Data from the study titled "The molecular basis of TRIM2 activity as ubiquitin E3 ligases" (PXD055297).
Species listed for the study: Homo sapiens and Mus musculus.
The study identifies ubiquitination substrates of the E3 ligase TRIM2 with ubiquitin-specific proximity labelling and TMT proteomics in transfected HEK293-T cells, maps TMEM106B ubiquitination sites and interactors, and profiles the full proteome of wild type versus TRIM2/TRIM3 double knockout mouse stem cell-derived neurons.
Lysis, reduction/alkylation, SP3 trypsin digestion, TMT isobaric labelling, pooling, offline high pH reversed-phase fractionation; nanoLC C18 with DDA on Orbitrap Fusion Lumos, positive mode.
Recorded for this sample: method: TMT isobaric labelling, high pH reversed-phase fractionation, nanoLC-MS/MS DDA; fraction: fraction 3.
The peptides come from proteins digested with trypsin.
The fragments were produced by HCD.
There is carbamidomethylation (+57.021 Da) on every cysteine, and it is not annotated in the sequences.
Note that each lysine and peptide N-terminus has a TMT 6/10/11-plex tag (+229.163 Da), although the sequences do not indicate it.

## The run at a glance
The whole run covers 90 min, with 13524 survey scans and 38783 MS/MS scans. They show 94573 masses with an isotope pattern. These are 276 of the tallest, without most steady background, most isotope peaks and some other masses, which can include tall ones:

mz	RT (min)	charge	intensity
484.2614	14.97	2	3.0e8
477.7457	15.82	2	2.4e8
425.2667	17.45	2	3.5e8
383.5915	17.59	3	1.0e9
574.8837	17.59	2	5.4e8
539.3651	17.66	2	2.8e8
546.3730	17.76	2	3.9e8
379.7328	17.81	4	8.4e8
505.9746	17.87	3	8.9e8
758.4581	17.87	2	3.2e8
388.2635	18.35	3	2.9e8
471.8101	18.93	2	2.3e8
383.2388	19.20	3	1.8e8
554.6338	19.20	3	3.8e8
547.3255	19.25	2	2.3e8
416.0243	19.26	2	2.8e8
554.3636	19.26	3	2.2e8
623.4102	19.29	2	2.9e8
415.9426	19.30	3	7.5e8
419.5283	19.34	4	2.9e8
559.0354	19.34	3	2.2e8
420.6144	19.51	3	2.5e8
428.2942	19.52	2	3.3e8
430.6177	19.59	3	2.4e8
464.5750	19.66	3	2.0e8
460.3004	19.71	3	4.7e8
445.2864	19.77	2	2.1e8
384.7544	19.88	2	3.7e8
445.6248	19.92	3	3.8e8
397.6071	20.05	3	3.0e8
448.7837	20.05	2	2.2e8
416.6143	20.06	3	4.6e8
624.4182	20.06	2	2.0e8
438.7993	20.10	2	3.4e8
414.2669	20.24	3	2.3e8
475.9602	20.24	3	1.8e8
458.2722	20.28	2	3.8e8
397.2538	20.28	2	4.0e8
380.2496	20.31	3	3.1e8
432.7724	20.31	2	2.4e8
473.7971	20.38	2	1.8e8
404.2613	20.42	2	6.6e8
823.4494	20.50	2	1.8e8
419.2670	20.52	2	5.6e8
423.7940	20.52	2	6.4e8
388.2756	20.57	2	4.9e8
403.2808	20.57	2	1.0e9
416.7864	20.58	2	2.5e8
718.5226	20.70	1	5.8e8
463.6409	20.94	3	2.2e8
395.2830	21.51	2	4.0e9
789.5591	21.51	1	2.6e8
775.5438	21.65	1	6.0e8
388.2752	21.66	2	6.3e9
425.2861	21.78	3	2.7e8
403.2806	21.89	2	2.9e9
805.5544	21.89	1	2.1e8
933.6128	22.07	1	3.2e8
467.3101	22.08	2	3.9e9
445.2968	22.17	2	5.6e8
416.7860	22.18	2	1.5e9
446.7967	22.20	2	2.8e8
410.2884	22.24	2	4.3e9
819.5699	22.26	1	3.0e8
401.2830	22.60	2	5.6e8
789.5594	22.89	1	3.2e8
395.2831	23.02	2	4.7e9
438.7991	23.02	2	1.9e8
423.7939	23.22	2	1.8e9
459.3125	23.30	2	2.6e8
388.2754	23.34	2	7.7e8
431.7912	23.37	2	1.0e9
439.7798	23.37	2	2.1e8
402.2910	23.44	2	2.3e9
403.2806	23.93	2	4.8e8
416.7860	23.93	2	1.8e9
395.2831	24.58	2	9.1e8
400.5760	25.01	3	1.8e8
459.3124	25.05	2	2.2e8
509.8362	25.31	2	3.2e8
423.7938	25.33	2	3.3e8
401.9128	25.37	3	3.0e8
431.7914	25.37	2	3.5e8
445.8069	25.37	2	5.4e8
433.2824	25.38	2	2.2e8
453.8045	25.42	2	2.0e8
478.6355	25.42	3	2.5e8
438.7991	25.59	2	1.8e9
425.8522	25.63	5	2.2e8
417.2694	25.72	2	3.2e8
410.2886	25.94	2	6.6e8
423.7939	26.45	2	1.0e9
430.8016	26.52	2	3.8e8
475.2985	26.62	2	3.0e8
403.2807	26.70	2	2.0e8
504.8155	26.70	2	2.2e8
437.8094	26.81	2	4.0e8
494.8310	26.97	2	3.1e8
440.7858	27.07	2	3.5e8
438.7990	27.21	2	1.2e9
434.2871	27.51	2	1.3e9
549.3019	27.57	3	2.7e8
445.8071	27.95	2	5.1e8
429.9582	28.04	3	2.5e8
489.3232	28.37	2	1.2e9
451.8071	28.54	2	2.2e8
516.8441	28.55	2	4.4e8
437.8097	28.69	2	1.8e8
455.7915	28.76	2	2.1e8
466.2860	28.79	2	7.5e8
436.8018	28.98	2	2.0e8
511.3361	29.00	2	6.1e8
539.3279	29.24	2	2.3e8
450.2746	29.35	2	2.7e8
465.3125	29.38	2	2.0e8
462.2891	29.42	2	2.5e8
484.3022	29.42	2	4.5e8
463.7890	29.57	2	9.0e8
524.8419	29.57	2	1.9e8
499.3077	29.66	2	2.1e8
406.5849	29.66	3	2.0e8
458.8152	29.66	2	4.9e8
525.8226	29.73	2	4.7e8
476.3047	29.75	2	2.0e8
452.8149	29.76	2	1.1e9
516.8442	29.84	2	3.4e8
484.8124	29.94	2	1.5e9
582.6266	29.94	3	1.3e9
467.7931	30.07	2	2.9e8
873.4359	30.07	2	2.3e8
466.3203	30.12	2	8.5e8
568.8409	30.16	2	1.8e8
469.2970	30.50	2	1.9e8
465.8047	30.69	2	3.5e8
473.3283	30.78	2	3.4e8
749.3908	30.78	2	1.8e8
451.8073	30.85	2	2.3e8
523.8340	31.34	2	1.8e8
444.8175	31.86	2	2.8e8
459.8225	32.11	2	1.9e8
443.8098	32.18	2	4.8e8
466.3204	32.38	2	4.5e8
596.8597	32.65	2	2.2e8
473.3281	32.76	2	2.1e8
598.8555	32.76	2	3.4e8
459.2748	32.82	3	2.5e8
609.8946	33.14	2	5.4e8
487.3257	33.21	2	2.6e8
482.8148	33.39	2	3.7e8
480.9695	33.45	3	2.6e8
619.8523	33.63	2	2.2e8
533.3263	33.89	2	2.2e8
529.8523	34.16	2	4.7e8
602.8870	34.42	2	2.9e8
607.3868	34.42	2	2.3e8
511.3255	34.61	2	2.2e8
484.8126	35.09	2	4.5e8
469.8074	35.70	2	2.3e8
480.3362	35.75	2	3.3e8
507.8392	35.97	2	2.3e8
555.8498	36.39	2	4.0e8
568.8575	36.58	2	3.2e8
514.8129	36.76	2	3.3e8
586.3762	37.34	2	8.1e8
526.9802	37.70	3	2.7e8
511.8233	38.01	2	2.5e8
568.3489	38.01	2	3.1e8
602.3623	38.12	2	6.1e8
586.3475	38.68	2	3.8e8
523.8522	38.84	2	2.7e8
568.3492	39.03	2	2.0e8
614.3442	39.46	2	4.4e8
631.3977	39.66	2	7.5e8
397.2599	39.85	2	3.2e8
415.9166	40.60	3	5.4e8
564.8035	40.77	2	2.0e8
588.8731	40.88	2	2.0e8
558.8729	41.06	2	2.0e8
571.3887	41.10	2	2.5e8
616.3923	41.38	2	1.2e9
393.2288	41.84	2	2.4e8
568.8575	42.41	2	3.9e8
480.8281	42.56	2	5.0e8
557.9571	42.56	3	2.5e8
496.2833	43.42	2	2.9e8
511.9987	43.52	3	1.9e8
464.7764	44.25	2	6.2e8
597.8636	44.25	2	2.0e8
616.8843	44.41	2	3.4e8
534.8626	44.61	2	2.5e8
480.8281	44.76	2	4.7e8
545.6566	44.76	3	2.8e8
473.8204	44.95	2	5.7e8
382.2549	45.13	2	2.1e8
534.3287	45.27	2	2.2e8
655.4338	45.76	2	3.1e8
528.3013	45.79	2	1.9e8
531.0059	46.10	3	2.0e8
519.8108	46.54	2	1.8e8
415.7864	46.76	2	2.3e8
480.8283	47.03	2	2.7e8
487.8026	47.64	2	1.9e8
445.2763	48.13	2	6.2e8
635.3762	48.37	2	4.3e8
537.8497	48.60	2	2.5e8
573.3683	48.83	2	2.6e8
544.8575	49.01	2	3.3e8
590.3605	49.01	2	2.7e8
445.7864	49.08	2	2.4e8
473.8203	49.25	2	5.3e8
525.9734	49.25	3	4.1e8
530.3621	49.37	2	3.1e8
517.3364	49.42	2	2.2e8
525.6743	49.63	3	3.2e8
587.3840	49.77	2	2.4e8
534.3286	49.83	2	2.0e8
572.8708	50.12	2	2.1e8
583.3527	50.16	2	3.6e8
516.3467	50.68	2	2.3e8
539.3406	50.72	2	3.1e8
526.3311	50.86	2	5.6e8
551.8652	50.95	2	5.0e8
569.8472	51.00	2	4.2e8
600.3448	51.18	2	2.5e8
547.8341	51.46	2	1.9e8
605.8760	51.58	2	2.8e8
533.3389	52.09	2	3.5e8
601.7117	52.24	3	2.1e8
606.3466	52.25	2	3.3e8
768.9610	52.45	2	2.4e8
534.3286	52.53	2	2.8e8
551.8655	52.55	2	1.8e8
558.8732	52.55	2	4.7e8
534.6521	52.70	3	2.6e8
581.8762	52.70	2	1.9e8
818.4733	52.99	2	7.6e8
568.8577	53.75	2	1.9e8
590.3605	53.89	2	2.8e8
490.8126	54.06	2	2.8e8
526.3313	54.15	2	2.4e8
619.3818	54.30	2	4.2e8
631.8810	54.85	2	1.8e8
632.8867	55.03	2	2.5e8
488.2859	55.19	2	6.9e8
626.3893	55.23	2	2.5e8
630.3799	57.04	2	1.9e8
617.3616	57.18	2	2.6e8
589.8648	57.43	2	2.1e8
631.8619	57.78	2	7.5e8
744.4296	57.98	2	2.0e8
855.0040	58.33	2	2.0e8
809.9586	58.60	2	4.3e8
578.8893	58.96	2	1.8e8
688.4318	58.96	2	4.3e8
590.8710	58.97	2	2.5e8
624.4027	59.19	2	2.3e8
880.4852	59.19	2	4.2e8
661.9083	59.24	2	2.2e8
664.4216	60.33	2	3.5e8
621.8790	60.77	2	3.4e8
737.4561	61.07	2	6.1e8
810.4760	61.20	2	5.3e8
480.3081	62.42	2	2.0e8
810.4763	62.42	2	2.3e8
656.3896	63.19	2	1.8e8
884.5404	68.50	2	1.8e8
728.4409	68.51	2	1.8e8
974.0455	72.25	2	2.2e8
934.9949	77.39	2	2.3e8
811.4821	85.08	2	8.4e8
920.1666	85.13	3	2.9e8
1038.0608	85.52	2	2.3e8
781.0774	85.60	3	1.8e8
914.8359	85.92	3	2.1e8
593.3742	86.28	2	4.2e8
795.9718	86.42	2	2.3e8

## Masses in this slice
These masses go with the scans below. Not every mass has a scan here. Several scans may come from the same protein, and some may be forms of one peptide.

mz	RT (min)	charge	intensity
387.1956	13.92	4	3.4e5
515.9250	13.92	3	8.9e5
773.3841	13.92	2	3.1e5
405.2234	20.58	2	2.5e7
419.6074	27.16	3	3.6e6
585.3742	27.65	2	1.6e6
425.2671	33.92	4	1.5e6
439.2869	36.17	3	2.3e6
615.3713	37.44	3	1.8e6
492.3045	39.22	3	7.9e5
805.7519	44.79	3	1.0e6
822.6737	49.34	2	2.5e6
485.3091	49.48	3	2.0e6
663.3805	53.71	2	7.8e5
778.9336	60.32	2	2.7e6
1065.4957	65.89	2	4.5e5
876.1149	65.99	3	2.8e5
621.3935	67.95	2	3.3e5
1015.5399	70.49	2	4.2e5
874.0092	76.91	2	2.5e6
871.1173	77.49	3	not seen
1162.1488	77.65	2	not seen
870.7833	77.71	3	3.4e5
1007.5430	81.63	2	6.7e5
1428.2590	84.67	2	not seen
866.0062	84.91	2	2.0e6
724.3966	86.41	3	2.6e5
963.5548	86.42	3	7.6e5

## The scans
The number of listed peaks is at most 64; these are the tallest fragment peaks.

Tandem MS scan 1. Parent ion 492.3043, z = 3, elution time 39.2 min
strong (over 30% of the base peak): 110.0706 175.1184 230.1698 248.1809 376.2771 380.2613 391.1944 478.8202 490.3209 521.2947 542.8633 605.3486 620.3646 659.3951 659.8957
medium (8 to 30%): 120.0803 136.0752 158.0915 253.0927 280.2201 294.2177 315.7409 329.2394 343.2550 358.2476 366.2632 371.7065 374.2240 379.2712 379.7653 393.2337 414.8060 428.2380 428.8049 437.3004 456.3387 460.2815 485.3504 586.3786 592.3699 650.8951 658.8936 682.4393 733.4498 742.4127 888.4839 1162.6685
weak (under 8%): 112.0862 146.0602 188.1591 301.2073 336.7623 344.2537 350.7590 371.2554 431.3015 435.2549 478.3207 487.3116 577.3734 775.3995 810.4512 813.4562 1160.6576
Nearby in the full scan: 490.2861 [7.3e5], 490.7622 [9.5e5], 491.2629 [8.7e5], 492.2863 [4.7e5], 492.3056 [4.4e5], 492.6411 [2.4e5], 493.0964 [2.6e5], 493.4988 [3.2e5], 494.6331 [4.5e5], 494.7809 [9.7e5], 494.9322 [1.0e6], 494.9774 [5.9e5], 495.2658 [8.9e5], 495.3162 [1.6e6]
Candidates, best first:
#1 KLGVIDSER | 99%
Source protein: Lysine-specific demethylase 5B (Kdm5b, Q80Y84)
Interpreted peaks: y1 +R (175.1184) | y3 +SE (391.1944) | y7 (775.3995) | y8 +L (888.4839) | b1^2+ +K (294.2177) | b2^2+ +L (350.7590) | b3^2+ +G (379.2712) | b4^2+ +V (428.8049) | b5^2+ +I (485.3504) | b6^2+ +D (542.8633) | b7^2+ +S (586.3786) | b8^2+ +E (650.8951) | y1-NH3 (158.0915) | b7-H2O^2+ (577.3734) | imm(R-NH3) (112.0862) | tag ion (230.1698)

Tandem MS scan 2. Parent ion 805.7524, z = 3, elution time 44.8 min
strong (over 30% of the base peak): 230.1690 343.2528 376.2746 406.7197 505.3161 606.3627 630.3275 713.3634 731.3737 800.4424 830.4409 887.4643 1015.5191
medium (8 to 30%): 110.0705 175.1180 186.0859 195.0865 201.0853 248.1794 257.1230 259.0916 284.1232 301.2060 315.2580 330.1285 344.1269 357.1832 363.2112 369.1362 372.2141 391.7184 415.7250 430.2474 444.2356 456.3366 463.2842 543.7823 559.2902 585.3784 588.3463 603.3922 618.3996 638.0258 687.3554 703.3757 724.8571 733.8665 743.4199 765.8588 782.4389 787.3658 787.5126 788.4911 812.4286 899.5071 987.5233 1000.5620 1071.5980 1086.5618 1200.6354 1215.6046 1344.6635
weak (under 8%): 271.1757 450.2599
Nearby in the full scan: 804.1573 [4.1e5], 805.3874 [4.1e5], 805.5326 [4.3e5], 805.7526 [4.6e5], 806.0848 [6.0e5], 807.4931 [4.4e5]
Candidates, best first:
#1 AEEATVGQAEEATVGHTEK | 99%
Source protein: A-kinase anchor protein 5 (Akap5, D3YVF0)
Interpreted peaks: y1 +K (376.2746) | y2 +E (505.3161) | y3 +T (606.3627) | y4 +H (743.4199) | y4^2+ (372.2141) | y5 +G (800.4424) | y6 +V (899.5071) | y6^2+ (450.2599) | y7 +T (1000.5620) | y8 +A (1071.5980) | y9 +E (1200.6354) | b1 +A (301.2060) | b2 +E (430.2474) | b3 +E (559.2902) | b4 +A (630.3275) | b5 +T (731.3737) | b6 +V (830.4409) | b7 +G (887.4643) | b8 +Q (1015.5191) | b9 +A (1086.5618) | b10 +E (1215.6046) | y4-H2O^2+ (363.2112) | y5-H2O (782.4389) | y5-H2O^2+ (391.7184) | b5-H2O (713.3634) | b6-H2O (812.4286) | a5 (703.3757) | a8 (987.5233) | int. GQ (186.0859) | int. GH (195.0865) | int. EA (201.0853) | int. GQA (257.1230) | int. EE (259.0916) | int. EEA (330.1285) | imm(H) (110.0705) | tag ion (230.1690)

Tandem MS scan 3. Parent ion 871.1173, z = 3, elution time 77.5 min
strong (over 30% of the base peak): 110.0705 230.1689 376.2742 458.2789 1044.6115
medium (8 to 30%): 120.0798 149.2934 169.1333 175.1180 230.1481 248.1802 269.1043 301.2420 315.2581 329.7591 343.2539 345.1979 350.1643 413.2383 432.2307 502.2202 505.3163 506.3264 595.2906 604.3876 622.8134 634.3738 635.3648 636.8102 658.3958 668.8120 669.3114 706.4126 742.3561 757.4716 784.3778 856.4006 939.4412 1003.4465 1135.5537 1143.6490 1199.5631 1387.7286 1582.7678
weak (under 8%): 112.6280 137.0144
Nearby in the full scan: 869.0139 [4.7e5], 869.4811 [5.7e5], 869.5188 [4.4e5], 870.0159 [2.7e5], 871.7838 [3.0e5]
Candidates, best first:
#1 SDYFNM[Oxidation]PVHMVPTELVEK via the M+1 peak | 99%
Source protein: Lysine-specific demethylase 5B (Kdm5b, Q80Y84) (or a close relative)
Interpreted peaks: y1 +K (376.2742) | y2 +E (505.3163) | y3 +V (604.3876) | y7 (1044.6115) | b2 +SD (432.2307) | b3 +Y (595.2906) | b4 +F (742.3561) | b5 +N (856.4006) | b6 +M[Oxidation] (1003.4465) | b8 +PV (1199.5631) | b9^2+ +H (668.8120) | b6-CH4SO (939.4412) | b8-CH4SO (1135.5537) | imm(H) (110.0705) | imm(F) (120.0798) | tag ion (230.1689) | b9^2+ 13C (669.3114)

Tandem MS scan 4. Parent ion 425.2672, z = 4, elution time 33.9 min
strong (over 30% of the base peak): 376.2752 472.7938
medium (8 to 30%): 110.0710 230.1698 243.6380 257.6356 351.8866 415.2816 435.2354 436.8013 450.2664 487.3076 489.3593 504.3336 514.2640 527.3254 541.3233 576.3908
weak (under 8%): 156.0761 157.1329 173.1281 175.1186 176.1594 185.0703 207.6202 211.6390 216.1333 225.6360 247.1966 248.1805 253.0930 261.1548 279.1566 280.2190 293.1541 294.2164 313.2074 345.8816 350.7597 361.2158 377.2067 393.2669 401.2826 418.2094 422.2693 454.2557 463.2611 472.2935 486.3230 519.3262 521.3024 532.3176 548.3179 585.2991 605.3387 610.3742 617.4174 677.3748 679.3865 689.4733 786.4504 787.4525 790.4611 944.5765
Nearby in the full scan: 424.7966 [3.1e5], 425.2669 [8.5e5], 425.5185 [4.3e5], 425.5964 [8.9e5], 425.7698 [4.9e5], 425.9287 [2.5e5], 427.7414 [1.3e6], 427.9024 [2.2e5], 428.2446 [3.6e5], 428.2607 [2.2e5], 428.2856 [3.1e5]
Candidates, best first:
#1 KLEDHLQK | 99%
Source protein: Protein Hook homolog 2 (Hook2, Q7TMK6)
Interpreted peaks: y1 +K (376.2752) | y2 +Q (504.3336) | y3 +L (617.4174) | b1^2+ +K (294.2164) | b2^2+ +L (350.7597) | b3^2+ +E (415.2816) | b4 +D (944.5765) | b4^2+ (472.7938) | b5^2+ +H (541.3233) | b5^3+ (361.2158) | y2-H2O (486.3230) | y2-NH3 (487.3076) | b5-H2O^2+ (532.3176) | int. DH (253.0930) | imm(H) (110.0710) | tag ion (230.1698)

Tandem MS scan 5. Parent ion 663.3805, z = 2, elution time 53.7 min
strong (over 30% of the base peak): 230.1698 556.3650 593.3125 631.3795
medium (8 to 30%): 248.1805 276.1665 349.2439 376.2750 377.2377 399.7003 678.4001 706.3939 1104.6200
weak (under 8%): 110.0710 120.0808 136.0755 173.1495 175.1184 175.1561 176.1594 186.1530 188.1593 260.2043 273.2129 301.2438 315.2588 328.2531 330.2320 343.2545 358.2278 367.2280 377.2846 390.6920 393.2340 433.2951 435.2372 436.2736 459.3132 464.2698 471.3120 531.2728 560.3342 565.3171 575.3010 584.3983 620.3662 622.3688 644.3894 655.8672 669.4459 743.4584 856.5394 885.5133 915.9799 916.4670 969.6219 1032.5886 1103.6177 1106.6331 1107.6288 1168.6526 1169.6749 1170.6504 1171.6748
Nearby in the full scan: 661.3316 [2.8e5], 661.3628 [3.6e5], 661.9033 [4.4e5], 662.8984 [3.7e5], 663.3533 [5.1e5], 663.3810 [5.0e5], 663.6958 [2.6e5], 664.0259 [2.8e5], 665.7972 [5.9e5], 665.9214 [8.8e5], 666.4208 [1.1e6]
Candidates, best first:
#1 FSEIPM[Oxidation]K | 95%
Source protein: SWI/SNF-related matrix-associated actin-dependent regulator of chromatin subfamily D member 2 (Smarcd2, Q99JR8)
Interpreted peaks: y1 +K (376.2750) | y3 +PM[Oxidation] (620.3662) | y4^2+ +I (367.2280) | b1 +F (377.2377) | b2 +S (464.2698) | b3 +E (593.3125) | b4 +I (706.3939) | y2-CH4SO (459.3132) | y3-CH4SO (556.3650) | y4-CH4SO (669.4459) | b3-H2O (575.3010) | a1 (349.2439) | a2 (436.2736) | a3 (565.3171) | a4 (678.4001) | parent-CH4SO^2+ (631.3795) | imm(F) (120.0808) | tag ion (230.1698)

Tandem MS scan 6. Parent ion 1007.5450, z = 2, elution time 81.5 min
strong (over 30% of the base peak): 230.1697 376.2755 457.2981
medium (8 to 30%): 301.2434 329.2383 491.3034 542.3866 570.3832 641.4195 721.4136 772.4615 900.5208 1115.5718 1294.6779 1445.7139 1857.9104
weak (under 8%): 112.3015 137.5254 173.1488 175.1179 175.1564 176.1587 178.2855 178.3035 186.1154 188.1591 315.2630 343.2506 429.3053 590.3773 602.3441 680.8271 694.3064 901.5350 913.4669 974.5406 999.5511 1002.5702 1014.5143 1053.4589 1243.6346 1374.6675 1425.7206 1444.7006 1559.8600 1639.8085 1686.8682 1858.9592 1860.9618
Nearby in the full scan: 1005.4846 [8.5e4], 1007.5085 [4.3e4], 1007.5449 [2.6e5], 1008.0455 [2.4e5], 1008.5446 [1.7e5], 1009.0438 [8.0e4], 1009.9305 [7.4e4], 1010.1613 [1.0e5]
Candidates, best first:
#1 VQLAMQTYEMVDK | 99%
Source protein: Inhibitor of growth protein 4 (Ing4, Q8C0D7) (or a close relative)
Interpreted peaks: y1 +K (376.2755) | y2 +D (491.3034) | y3 +V (590.3773) | y4 +M (721.4136) | y10 (1444.7006) | b1 +V (329.2383) | b2 +Q (457.2981) | b3 +L (570.3832) | b4 +A (641.4195) | b5 +M (772.4615) | b6 +Q (900.5208) | a1 (301.2434) | a2 (429.3053) | a3 (542.3866) | tag ion (230.1697) | y10 13C (1445.7139)

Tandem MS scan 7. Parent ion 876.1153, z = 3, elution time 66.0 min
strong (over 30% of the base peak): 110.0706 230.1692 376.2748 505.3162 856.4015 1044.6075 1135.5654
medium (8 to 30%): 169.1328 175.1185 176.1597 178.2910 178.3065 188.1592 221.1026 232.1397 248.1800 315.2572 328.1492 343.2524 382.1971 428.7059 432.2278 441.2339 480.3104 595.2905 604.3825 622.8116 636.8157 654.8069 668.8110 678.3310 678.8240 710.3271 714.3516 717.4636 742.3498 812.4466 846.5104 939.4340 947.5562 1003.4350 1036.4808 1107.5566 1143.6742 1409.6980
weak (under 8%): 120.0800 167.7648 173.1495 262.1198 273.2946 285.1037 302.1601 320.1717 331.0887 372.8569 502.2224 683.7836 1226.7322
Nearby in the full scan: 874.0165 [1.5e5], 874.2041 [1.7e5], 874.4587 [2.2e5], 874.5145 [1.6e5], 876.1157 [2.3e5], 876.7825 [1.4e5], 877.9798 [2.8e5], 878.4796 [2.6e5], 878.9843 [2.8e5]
Candidates, best first:
#1 SDYFNM[Oxidation]PVHM[Oxidation]VPTELVEK | 99%
Source protein: Lysine-specific demethylase 5B (Kdm5b, Q80Y84) (or a close relative)
Interpreted peaks: y1 +K (376.2748) | y2 +E (505.3162) | y3 +V (604.3825) | y4 +L (717.4636) | y5 +E (846.5104) | y6 +T (947.5562) | y7 +P (1044.6075) | y8 +V (1143.6742) | y12^2+ (812.4466) | b2 +SD (432.2278) | b3 +Y (595.2905) | b4 +F (742.3498) | b5 +N (856.4015) | b6 +M[Oxidation] (1003.4350) | b9^2+ +PVH (668.8110) | b6-CH4SO (939.4340) | int. FN (262.1198) | int. PTE (328.1492) | int. PTEL (441.2339) | imm(H) (110.0706) | imm(F) (120.0800) | tag ion (230.1692)

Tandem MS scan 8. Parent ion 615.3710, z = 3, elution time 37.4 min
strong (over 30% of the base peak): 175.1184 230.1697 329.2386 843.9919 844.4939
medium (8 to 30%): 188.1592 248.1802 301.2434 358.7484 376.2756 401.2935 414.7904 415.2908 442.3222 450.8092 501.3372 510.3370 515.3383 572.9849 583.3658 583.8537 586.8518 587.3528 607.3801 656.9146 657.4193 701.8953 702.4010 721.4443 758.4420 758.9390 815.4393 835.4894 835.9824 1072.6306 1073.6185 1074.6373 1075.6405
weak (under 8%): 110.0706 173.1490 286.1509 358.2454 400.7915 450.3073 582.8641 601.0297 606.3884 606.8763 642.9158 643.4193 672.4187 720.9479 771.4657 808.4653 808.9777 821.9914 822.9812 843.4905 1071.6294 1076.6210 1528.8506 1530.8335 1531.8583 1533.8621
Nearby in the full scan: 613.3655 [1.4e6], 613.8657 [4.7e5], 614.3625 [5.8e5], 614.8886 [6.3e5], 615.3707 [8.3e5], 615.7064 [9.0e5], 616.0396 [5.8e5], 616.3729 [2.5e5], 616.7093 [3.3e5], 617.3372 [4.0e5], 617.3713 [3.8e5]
Candidates, best first:
#1 VITEKPSVQTQR | 99%
Source protein: A-kinase anchor protein 5 (Akap5, D3YVF0)
Interpreted peaks: y1 +R (175.1184) | y7 (815.4393) | y8^2+ +K (586.8518) | y10^2+ +TE (701.8953) | y11^2+ +I (758.4420) | b1 +V (329.2386) | b2 +I (442.3222) | b4 +TE (672.4187) | b5^2+ +K (515.3383) | b7^2+ +PS (607.3801) | b8^2+ +V (656.9146) | b9^2+ +Q (720.9479) | b10^2+ +T (771.4657) | b11^2+ +Q (835.4894) | y2-NH3 (286.1509) | a1 (301.2434) | tag ion (230.1697) | y8^2+ 13C (587.3528) | b8^2+ 13C (657.4193) | y10^2+ 13C (702.4010)

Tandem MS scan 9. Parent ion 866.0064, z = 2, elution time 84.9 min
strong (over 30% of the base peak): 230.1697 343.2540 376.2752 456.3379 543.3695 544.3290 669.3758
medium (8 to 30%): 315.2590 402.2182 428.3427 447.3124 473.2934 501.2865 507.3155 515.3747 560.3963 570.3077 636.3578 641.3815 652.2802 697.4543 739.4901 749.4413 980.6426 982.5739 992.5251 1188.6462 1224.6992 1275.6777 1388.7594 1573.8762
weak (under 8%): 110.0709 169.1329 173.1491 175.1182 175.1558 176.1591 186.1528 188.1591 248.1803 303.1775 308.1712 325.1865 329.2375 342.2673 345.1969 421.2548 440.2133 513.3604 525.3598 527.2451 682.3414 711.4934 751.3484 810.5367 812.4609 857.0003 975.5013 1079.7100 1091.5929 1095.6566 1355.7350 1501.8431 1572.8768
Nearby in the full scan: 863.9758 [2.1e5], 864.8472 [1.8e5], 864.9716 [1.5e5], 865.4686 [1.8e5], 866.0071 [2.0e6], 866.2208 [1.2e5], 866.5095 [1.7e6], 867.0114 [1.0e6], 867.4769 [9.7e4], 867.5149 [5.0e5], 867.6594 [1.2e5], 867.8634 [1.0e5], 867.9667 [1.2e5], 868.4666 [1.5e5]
Candidates, best first:
#1 LLSPVQDLEMK | 99%
Source protein: Lysine-specific demethylase 5B (Kdm5b, Q80Y84)
Interpreted peaks: y1 +K (376.2752) | y2 +M (507.3155) | y3 +E (636.3578) | y4 +L (749.4413) | y6 +QD (992.5251) | y7 +V (1091.5929) | y8 +P (1188.6462) | y9 +S (1275.6777) | y10 +L (1388.7594) | b1 +L (343.2540) | b2 +L (456.3379) | b3 +S (543.3695) | b5 +PV (739.4901) | b7 +QD (982.5739) | b8 +L (1095.6566) | b9 +E (1224.6992) | b10 +M (1355.7350) | y6-NH3 (975.5013) | b3-H2O (525.3598) | a1 (315.2590) | a2 (428.3427) | a3 (515.3747) | a5 (711.4934) | parent-H2O^2+ (857.0003) | int. PVQ (325.1865) | int. PVQD (440.2133) | int. PVQDLE (682.3414) | tag ion (230.1697)

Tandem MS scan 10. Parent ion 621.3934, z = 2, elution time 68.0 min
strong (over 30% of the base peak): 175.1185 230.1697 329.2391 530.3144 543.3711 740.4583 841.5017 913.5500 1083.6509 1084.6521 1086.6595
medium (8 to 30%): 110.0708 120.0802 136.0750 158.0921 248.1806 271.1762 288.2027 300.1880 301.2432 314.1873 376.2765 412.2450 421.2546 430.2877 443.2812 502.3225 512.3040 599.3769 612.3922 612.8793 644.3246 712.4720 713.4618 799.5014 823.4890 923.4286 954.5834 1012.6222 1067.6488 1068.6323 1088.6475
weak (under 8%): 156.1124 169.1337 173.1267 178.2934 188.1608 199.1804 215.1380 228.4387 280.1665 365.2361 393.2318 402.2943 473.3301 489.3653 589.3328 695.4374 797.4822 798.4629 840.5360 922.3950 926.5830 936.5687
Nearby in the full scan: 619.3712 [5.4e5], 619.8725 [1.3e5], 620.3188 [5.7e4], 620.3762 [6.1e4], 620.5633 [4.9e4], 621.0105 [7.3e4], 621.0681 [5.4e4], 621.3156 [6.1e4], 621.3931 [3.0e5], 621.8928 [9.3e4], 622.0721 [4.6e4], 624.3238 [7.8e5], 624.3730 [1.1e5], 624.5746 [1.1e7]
Candidates, best first:
#1 VNSPITLLR | 99%
Source protein: RAB6A-GEF complex partner protein 2 (Rgp1, Q8BHT7)
Interpreted peaks: y1 +R (175.1185) | y2 +L (288.2027) | y6 (712.4720) | y7 +S (799.5014) | y8 +N (913.5500) | b1 +V (329.2391) | b2 +N (443.2812) | b3 +S (530.3144) | b5 +PI (740.4583) | b6 +T (841.5017) | b7 +L (954.5834) | y1-NH3 (158.0921) | y2-NH3 (271.1762) | y6-NH3 (695.4374) | b3-H2O (512.3040) | b6-H2O (823.4890) | b7-H2O (936.5687) | a1 (301.2432) | a3 (502.3225) | a7 (926.5830) | parent-H2O^2+ (612.3922) | parent-NH3^2+ (612.8793) | int. IT (215.1380) | tag ion (230.1697)

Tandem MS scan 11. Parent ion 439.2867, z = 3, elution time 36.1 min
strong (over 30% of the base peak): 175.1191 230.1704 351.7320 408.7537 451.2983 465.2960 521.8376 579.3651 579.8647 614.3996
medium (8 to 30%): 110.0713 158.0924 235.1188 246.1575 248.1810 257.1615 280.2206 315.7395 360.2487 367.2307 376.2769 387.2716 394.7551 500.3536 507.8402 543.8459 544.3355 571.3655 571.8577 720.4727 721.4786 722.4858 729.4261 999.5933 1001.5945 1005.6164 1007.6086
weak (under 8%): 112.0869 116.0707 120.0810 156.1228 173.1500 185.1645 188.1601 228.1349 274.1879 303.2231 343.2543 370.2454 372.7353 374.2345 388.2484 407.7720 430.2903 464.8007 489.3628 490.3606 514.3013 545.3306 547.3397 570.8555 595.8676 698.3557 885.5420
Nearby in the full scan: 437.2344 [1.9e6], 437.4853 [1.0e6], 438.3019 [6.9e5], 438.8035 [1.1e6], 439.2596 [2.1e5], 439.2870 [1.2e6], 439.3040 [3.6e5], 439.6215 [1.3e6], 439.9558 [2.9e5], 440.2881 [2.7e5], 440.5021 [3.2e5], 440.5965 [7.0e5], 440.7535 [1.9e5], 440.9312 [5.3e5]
Candidates, best first:
#1 KDNILVR | 99%
Source protein: AT-rich interactive domain-containing protein 4B (Arid4b, A2CG63)
Interpreted peaks: y1 +R (175.1191) | y2 +V (274.1879) | y3 +L (387.2716) | y4 +I (500.3536) | y5 +N (614.3996) | y6 +D (729.4261) | b2^2+ +KD (351.7320) | b3^2+ +N (408.7537) | b4^2+ +I (465.2960) | b5^2+ +L (521.8376) | y1-NH3 (158.0924) | y2-NH3 (257.1615) | y3-NH3 (370.2454) | int. NI (228.1349) | imm(R-NH3) (112.0869) | tag ion (230.1704)

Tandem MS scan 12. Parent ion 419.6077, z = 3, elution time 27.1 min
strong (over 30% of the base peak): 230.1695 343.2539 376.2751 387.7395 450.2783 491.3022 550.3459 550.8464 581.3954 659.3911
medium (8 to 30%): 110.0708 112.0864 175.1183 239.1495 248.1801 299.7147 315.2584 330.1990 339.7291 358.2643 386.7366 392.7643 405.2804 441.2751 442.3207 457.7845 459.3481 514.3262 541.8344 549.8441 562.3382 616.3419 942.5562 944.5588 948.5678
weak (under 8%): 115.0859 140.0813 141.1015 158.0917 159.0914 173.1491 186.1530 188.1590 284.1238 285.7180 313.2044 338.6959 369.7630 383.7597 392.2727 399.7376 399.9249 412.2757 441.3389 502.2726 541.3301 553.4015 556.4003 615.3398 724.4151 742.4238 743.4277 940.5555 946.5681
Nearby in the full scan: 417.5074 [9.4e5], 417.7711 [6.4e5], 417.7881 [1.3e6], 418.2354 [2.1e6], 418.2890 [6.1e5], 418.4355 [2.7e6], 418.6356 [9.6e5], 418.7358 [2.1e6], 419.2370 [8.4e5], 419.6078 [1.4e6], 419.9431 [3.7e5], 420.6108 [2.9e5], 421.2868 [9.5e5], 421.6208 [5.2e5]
Candidates, best first:
#1 IVRPADK | 99%
Source protein: AT-rich interactive domain-containing protein 4B (Arid4b, A2CG63)
Interpreted peaks: y1 +K (376.2751) | y2 +D (491.3022) | y3 +A (562.3382) | y4 +P (659.3911) | y4^2+ (330.1990) | y6^2+ +VR (457.7845) | b1 +I (343.2539) | b2 +V (442.3207) | b3^2+ +R (299.7147) | b5^2+ +PA (383.7597) | b6^2+ +D (441.2751) | y1-H2O (358.2643) | y5-NH3^2+ (399.7376) | b3-NH3 (581.3954) | b4-NH3^2+ (339.7291) | a1 (315.2584) | int. PAD (284.1238) | imm(R-NH3) (112.0864) | tag ion (230.1695)

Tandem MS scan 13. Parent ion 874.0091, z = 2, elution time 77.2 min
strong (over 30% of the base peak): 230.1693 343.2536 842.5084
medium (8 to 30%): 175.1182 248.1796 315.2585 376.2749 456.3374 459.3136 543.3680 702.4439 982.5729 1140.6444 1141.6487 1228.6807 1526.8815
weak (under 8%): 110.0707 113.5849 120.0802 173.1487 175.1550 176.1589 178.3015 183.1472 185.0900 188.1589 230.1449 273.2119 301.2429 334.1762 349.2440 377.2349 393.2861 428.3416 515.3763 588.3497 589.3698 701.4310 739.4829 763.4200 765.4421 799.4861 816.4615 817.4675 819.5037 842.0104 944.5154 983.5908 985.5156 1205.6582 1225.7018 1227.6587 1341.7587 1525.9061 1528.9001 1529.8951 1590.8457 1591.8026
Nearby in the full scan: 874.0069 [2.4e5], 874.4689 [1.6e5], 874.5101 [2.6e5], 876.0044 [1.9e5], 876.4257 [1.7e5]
Compared with scan 9, the neutral mass is about 16.01 Da heavier. Recurring here: scan 9's b1, b2, b3, b5, b7 and y1. Moved by the same mass: that scan's y4 to 765.4421.
Candidates, best first:
#1 LLSPVQDLEM[Oxidation]K | 98%
Source protein: Lysine-specific demethylase 5B (Kdm5b, Q80Y84)
Interpreted peaks: y1 +K (376.2749) | y4 +LEM[Oxidation] (765.4421) | b1 +L (343.2536) | b2 +L (456.3374) | b3 +S (543.3680) | b5 +PV (739.4829) | b7 +QD (982.5729) | y2-CH4SO (459.3136) | y3-CH4SO (588.3497) | y5-CH4SO (816.4615) | y8-CH4SO (1140.6444) | a1 (315.2585) | a2 (428.3416) | a3 (515.3763) | parent-CH4SO^2+ (842.0104) | tag ion (230.1693) | y5-CH4SO 13C (817.4675)

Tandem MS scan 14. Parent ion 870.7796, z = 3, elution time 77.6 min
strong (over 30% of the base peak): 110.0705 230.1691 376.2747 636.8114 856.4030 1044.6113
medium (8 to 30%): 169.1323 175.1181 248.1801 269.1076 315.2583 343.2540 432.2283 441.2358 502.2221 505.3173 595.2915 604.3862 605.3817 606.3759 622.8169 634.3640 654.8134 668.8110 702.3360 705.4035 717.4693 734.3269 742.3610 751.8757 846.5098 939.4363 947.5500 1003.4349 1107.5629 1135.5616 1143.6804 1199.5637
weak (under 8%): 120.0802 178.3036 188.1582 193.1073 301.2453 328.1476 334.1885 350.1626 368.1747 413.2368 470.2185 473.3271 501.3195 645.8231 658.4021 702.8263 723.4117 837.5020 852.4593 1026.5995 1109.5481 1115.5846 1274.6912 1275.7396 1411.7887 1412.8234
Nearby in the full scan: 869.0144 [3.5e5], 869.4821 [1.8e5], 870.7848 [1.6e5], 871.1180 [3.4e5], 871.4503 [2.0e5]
Against scan 7, this peptide measures about 16.01 Da lighter. Recurring here: scan 7's b9^2+, y1, y2, y3, y4, y5, y7 and y8.
Candidates, best first:
#1 SDYFNM[Oxidation]PVHMVPTELVEK | 99%
Source protein: Lysine-specific demethylase 5B (Kdm5b, Q80Y84) (or a close relative)
Interpreted peaks: y1 +K (376.2747) | y2 +E (505.3173) | y3 +V (604.3862) | y4 +L (717.4693) | y5 +E (846.5098) | y7 +PT (1044.6113) | y8 +V (1143.6804) | y10 +HM (1411.7887) | b2 +SD (432.2283) | b3 +Y (595.2915) | b4 +F (742.3610) | b5 +N (856.4030) | b6 +M[Oxidation] (1003.4349) | b8 +PV (1199.5637) | b9^2+ +H (668.8110) | b10^2+ +M (734.3269) | y7-H2O (1026.5995) | b6-CH4SO (939.4363) | b8-CH4SO (1135.5616) | int. HM (269.1076) | int. PTE (328.1476) | int. PVH (334.1885) | int. VHM (368.1747) | int. PTEL (441.2358) | imm(H) (110.0705) | imm(F) (120.0802) | tag ion (230.1691)

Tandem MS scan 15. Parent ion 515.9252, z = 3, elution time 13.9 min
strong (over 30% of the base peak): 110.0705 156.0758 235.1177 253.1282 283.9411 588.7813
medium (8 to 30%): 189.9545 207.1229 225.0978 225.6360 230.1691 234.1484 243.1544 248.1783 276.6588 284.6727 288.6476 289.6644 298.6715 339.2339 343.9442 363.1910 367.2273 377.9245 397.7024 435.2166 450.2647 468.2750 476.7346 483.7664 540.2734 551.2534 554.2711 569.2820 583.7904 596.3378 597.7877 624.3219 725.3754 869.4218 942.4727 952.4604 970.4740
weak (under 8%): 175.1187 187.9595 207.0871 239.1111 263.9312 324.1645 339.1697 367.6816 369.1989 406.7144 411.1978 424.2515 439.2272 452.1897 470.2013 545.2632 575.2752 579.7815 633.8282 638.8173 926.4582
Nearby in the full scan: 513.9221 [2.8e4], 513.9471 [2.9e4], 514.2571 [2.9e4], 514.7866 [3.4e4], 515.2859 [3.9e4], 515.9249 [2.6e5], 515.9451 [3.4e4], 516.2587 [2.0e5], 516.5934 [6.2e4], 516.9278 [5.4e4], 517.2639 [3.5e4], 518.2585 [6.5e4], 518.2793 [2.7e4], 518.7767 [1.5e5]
Candidates, best first:
#1 HTQESGTHSVPH | 99%
Source protein: Nucleolar protein 11 (Nol11, Q8BJW5)
Interpreted peaks: y1 +H (156.0758) | y2 +P (253.1282) | y4 +SV (439.2272) | y5^2+ +H (288.6476) | y6^2+ +T (339.1697) | y7^2+ +G (367.6816) | y8^2+ +S (411.1978) | b1 +H (367.2273) | b2 +T (468.2750) | b3 +Q (596.3378) | b3^2+ (298.6715) | b4 +E (725.3754) | b4^2+ (363.1910) | b6 +SG (869.4218) | b6^2+ (435.2166) | b7 +T (970.4740) | b8^2+ +H (554.2711) | b9^2+ +S (597.7877) | y2-H2O (235.1177) | b2-H2O (450.2647) | b2-H2O^2+ (225.6360) | b3-H2O^2+ (289.6644) | b5-H2O^2+ (397.7024) | b7-H2O (952.4604) | b7-H2O^2+ (476.7346) | b8-H2O^2+ (545.2632) | b9-H2O^2+ (588.7813) | a1 (339.2339) | int. HS-H2O (207.0871) | int. HS (225.0978) | int. TH (239.1111) | int. HSV (324.1645) | imm(H) (110.0705) | tag ion (230.1691)

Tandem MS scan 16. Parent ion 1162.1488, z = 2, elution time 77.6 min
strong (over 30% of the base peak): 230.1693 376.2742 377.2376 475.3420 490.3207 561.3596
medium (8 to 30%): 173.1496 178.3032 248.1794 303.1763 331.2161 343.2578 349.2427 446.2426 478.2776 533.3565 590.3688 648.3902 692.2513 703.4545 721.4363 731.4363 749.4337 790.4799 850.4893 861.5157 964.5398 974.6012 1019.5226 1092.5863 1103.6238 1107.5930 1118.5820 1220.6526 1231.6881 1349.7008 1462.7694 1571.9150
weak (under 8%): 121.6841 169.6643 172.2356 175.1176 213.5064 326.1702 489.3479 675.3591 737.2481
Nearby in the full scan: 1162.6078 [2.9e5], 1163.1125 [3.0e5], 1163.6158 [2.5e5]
Candidates, best first:
#1 FLASTTNQQEIASLDVK | 99%
Source protein: SWI/SNF-related matrix-associated actin-dependent regulator of chromatin subfamily D member 2 (Smarcd2, Q99JR8)
Interpreted peaks: y1 +K (376.2742) | y2 +V (475.3420) | y3 +D (590.3688) | y4 +L (703.4545) | y5 +S (790.4799) | y6 +A (861.5157) | y7 +I (974.6012) | y9 +QE (1231.6881) | b1 +F (377.2376) | b2 +L (490.3207) | b3 +A (561.3596) | b4 +S (648.3902) | b5 +T (749.4337) | b6 +T (850.4893) | b7 +N (964.5398) | b8 +Q (1092.5863) | b9 +Q (1220.6526) | b10 +E (1349.7008) | b11 +I (1462.7694) | b5-H2O (731.4363) | a1 (349.2427) | a3 (533.3565) | tag ion (230.1693)

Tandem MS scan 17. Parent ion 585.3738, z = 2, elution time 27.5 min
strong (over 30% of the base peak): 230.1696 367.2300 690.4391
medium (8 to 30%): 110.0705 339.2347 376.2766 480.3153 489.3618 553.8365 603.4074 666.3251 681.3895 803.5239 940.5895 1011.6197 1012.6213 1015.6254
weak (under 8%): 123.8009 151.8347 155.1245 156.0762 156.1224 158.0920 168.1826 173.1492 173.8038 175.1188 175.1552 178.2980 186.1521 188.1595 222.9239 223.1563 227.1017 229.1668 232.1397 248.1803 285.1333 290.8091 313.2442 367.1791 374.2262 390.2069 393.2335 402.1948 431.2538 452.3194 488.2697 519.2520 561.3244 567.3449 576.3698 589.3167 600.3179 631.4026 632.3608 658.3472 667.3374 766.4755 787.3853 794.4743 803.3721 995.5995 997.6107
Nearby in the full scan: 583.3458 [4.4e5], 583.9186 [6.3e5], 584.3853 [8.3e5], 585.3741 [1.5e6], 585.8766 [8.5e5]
Candidates, best first: no confident match

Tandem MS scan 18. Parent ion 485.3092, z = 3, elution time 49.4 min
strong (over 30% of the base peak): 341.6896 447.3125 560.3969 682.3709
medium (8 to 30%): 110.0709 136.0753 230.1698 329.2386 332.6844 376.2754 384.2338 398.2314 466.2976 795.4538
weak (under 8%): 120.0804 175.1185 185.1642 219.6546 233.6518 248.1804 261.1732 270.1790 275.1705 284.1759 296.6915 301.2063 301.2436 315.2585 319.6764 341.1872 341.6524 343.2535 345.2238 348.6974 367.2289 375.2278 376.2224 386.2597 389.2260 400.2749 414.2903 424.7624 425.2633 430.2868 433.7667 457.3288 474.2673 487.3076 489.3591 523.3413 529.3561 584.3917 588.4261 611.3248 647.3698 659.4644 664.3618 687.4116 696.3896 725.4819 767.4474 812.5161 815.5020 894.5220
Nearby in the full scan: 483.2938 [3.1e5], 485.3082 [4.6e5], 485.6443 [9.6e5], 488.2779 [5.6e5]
Candidates, best first:
#1 VHTDLVIAK | 99%
Source protein: AT-rich interactive domain-containing protein 4B (Arid4b, A2CG63)
Interpreted peaks: y1 +K (376.2754) | y2 +A (447.3125) | y3 +I (560.3969) | y4 +V (659.4644) | b1 +V (329.2386) | b2 +H (466.2976) | b2^2+ (233.6518) | b3^2+ +T (284.1759) | b4 +D (682.3709) | b4^2+ (341.6896) | b5 +L (795.4538) | b5^2+ (398.2314) | b6 +V (894.5220) | y2-NH3 (430.2868) | b3-H2O^2+ (275.1705) | b4-H2O (664.3618) | b4-H2O^2+ (332.6844) | b5-H2O^2+ (389.2260) | a1 (301.2436) | imm(H) (110.0709) | tag ion (230.1698)

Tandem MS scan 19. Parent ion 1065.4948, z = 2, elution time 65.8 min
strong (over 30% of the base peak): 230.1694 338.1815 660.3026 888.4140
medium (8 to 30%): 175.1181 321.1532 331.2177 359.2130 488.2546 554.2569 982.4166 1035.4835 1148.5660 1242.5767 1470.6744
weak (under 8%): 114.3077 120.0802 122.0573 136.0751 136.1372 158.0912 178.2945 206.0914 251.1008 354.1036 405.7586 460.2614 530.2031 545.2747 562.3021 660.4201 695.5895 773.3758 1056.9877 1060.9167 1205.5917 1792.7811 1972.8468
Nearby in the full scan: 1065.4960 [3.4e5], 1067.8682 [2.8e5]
Candidates, best first:
#1 EEGDLDFLGQQDTDYR | 99%
Source protein: RNA binding motif protein 6 (Rbm6, S4R1W5)
Interpreted peaks: y1 +R (175.1181) | y2 +Y (338.1815) | y4 +TD (554.2569) | y8 (982.4166) | y10 +FL (1242.5767) | y12 +LD (1470.6744) | b1 +E (359.2130) | b2 +E (488.2546) | b3 +G (545.2747) | b4 +D (660.3026) | b5 +L (773.3758) | b6 +D (888.4140) | b7 +F (1035.4835) | b8 +L (1148.5660) | b9 +G (1205.5917) | b14 (1792.7811) | y1-NH3 (158.0912) | y2-NH3 (321.1532) | a1 (331.2177) | a2 (460.2614) | parent-NH3^2+ (1056.9877) | imm(F) (120.0802) | imm(Y) (136.0751) | tag ion (230.1694)

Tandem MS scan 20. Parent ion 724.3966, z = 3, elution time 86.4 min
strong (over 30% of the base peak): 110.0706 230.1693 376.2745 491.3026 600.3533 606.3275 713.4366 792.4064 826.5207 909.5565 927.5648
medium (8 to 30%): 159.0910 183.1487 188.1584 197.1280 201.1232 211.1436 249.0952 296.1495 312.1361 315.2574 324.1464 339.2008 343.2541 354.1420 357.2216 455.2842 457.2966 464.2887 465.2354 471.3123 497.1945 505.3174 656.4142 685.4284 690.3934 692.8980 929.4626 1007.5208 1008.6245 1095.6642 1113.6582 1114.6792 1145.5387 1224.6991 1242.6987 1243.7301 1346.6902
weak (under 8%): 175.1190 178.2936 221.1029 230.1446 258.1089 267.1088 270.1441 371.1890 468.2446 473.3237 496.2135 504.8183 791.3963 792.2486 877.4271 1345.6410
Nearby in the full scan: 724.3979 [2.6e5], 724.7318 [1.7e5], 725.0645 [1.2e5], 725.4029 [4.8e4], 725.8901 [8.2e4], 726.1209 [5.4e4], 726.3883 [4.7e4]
Candidates, best first:
#1 LQELLTVSEHWDDK | 99%
Source protein: Lysine-specific demethylase 5B (Kdm5b, Q80Y84)
Interpreted peaks: y1 +K (376.2745) | y2 +D (491.3026) | y3 +D (606.3275) | y4 +W (792.4064) | y5 +H (929.4626) | y5^2+ (465.2354) | y7 +SE (1145.5387) | y9 +TV (1345.6410) | b1 +L (343.2541) | b2 +Q (471.3123) | b3 +E (600.3533) | b4 +L (713.4366) | b5 +L (826.5207) | b6 +T (927.5648) | b8 +VS (1113.6582) | b9 +E (1242.6987) | b10^2+ +H (690.3934) | b6-H2O (909.5565) | b7-H2O (1008.6245) | b8-H2O (1095.6642) | b9-H2O (1224.6991) | a1 (315.2574) | int. TV (201.1232) | int. EH-H2O (249.0952) | int. QE (258.1089) | int. EH (267.1088) | int. HW-CO (296.1495) | int. HW (324.1464) | int. SEH (354.1420) | int. QEL (371.1890) | imm(H) (110.0706) | imm(W) (159.0910) | tag ion (230.1693)

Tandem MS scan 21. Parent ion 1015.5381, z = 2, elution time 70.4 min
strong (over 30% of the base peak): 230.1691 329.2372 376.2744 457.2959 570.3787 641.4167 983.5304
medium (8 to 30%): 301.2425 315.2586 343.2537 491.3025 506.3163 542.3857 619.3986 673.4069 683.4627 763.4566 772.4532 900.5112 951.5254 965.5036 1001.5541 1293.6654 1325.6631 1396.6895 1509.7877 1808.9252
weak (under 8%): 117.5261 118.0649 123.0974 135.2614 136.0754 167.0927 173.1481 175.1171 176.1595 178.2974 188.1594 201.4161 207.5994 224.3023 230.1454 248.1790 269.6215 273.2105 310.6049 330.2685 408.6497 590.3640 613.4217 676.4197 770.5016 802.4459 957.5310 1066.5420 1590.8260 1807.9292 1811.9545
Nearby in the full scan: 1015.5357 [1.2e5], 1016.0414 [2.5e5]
Against scan 6, this peptide measures about 15.99 Da heavier. The peaks in common include scan 6's b2, b3, b4, b5, b6, y1, y2 and y3.
Candidates, best first:
#1 VQLAMQTYEM[Oxidation]VDK | 99%
Source protein: Inhibitor of growth protein 4 (Ing4, Q8C0D7) (or a close relative)
Interpreted peaks: y1 +K (376.2744) | y2 +D (491.3025) | y3 +V (590.3640) | b1 +V (329.2372) | b2 +Q (457.2959) | b3 +L (570.3787) | b4 +A (641.4167) | b5 +M (772.4532) | b6 +Q (900.5112) | b7 +T (1001.5541) | b9 +YE (1293.6654) | y4-CH4SO (673.4069) | y5-CH4SO (802.4459) | y6-CH4SO (965.5036) | y9-CH4SO (1325.6631) | y10-CH4SO (1396.6895) | a1 (301.2425) | a3 (542.3857) | a4 (613.4217) | parent-CH4SO^2+ (983.5304) | imm(Y) (136.0754) | tag ion (230.1691)

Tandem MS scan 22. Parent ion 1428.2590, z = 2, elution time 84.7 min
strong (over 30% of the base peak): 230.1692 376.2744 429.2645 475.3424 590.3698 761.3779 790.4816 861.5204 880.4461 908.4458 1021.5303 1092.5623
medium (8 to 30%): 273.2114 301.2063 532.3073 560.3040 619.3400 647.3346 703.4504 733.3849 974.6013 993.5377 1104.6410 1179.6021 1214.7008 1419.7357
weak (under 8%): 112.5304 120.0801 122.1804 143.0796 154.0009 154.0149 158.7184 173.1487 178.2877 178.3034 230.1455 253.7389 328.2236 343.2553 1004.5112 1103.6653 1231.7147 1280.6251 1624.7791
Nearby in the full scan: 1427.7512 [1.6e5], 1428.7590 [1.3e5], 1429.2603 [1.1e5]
Candidates, best first:
#1 AQMSNFLASTTNQQEIASLDVK via the M+1 peak | 95%
Source protein: SWI/SNF-related matrix-associated actin-dependent regulator of chromatin subfamily D member 2 (Smarcd2, Q99JR8)
Interpreted peaks: y1 +K (376.2744) | y2 +V (475.3424) | y3 +D (590.3698) | y4 +L (703.4504) | y5 +S (790.4816) | y6 +A (861.5204) | y7 +I (974.6013) | y9 +QE (1231.7147) | b1 +A (301.2063) | b2 +Q (429.2645) | b3 +M (560.3040) | b4 +S (647.3346) | b5 +N (761.3779) | b6 +F (908.4458) | b7 +L (1021.5303) | b8 +A (1092.5623) | b9 +S (1179.6021) | b7-NH3 (1004.5112) | a1 (273.2114) | a3 (532.3073) | a4 (619.3400) | a5 (733.3849) | a6 (880.4461) | a7 (993.5377) | imm(F) (120.0801) | tag ion (230.1692)

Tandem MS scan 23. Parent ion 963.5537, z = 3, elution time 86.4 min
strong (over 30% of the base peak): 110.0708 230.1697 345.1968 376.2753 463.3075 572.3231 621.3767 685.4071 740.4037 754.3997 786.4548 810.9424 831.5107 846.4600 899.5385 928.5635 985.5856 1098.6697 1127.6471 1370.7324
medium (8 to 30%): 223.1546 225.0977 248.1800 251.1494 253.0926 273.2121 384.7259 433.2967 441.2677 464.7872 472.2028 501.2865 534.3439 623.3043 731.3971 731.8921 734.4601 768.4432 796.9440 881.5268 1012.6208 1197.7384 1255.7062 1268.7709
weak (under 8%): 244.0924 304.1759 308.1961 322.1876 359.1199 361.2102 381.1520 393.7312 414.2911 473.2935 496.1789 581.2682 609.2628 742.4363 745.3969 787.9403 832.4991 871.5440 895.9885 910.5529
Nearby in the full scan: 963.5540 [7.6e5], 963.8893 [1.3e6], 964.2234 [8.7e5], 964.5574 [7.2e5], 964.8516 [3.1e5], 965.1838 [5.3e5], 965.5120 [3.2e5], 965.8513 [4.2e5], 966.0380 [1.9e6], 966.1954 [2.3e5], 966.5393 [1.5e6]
Candidates, best first:
#1 N[Deamidated]GVALTILDQDHIAVLGPPLSASK | 99%
Source protein: Nucleolar protein 11 (Nol11, Q8BJW5)
Interpreted peaks: y1 +K (376.2753) | y2 +S (463.3075) | y3 +A (534.3439) | y4 +S (621.3767) | y5 +L (734.4601) | y6 +P (831.5107) | y7 +P (928.5635) | y7^2+ (464.7872) | y8 +G (985.5856) | y9 +L (1098.6697) | y10 +V (1197.7384) | y11 +A (1268.7709) | b1 +N[Deamidated] (345.1968) | b3 +GV (501.2865) | b4 +A (572.3231) | b5 +L (685.4071) | b6 +T (786.4548) | b7 +I (899.5385) | b8 +L (1012.6208) | b9 +D (1127.6471) | b10 +Q (1255.7062) | b11 +D (1370.7324) | b12^2+ +H (754.3997) | b13^2+ +I (810.9424) | b14^2+ +A (846.4600) | b15^2+ +V (895.9885) | y2-H2O^2+ (223.1546) | y7-H2O (910.5529) | b6-H2O (768.4432) | b7-H2O (881.5268) | b12-H2O^2+ (745.3969) | a3 (473.2935) | a7 (871.5440) | int. DH-CO (225.0977) | int. DQ (244.0924) | int. HI (251.1494) | int. DH (253.0926) | int. PPL (308.1961) | int. HIA (322.1876) | int. DQD (359.1199) | int. QDH (381.1520) | int. LDQD (472.2028) | int. DQDH (496.1789) | imm(H) (110.0708) | tag ion (230.1697)

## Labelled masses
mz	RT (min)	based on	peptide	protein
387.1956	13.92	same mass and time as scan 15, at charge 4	HTQESGTHSVPH	Nol11
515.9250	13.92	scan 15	HTQESGTHSVPH	Nol11
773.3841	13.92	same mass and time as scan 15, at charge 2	HTQESGTHSVPH	Nol11
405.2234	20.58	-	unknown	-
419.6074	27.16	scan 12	IVRPADK	Arid4b
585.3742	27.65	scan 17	unknown	-
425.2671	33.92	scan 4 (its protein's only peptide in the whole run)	KLEDHLQK	Hook2 (rests on one peptide)
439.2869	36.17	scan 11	KDNILVR	Arid4b
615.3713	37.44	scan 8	VITEKPSVQTQR	Akap5
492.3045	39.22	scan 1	KLGVIDSER	Kdm5b
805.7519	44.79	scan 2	AEEATVGQAEEATVGHTEK	Akap5
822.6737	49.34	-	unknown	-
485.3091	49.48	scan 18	VHTDLVIAK	Arid4b
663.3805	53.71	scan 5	FSEIPM[Oxidation]K	Smarcd2
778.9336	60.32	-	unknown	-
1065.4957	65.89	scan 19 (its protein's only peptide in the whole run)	EEGDLDFLGQQDTDYR	Rbm6 (rests on one peptide)
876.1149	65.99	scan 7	SDYFNM[Oxidation]PVHM[Oxidation]VPTELVEK	Kdm5b (or a close relative)
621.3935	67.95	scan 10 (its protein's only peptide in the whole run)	VNSPITLLR	Rgp1 (rests on one peptide)
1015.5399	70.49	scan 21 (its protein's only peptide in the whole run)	VQLAMQTYEM[Oxidation]VDK	Ing4 (or a close relative) (rests on one peptide)
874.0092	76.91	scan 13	LLSPVQDLEM[Oxidation]K	Kdm5b
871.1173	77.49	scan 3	SDYFNM[Oxidation]PVHMVPTELVEK via the M+1 peak	Kdm5b (or a close relative)
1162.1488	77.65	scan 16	FLASTTNQQEIASLDVK	Smarcd2
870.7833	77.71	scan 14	SDYFNM[Oxidation]PVHMVPTELVEK	Kdm5b (or a close relative)
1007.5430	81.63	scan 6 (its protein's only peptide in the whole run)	VQLAMQTYEMVDK	Ing4 (or a close relative) (rests on one peptide)
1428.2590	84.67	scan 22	AQMSNFLASTTNQQEIASLDVK via the M+1 peak	Smarcd2
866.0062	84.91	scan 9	LLSPVQDLEMK	Kdm5b
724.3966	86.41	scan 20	LQELLTVSEHWDDK	Kdm5b
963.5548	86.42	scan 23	N[Deamidated]GVALTILDQDHIAVLGPPLSASK	Nol11

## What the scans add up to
- Scans 1, 3, 7, 9, 13, 14 and 20: 4 peptides of Lysine-specific demethylase 5B (Kdm5b, Q80Y84). These scans cover residues 391-408, 671-679, 961-974 and 1167-1177 of its 1544 residues. 1 of the peptides could also come from a close relative.
- Scans 2 and 8: 2 peptides of A-kinase anchor protein 5 (Akap5, D3YVF0). These scans cover residues 229-240 and 440-458 of its 745 residues.
- Scans 5, 16 and 22: 3 peptides of SWI/SNF-related matrix-associated actin-dependent regulator of chromatin subfamily D member 2 (Smarcd2, Q99JR8). These scans cover residues 370-376 and 418-439 of its 531 residues.
- Scans 11, 12 and 18: 3 peptides of AT-rich interactive domain-containing protein 4B (Arid4b, A2CG63). These scans cover residues 209-215, 624-630 and 765-773 of its 1314 residues.
- Scans 15 and 23: 2 peptides of Nucleolar protein 11 (Nol11, Q8BJW5). These scans cover residues 261-284 and 347-358 of its 723 residues.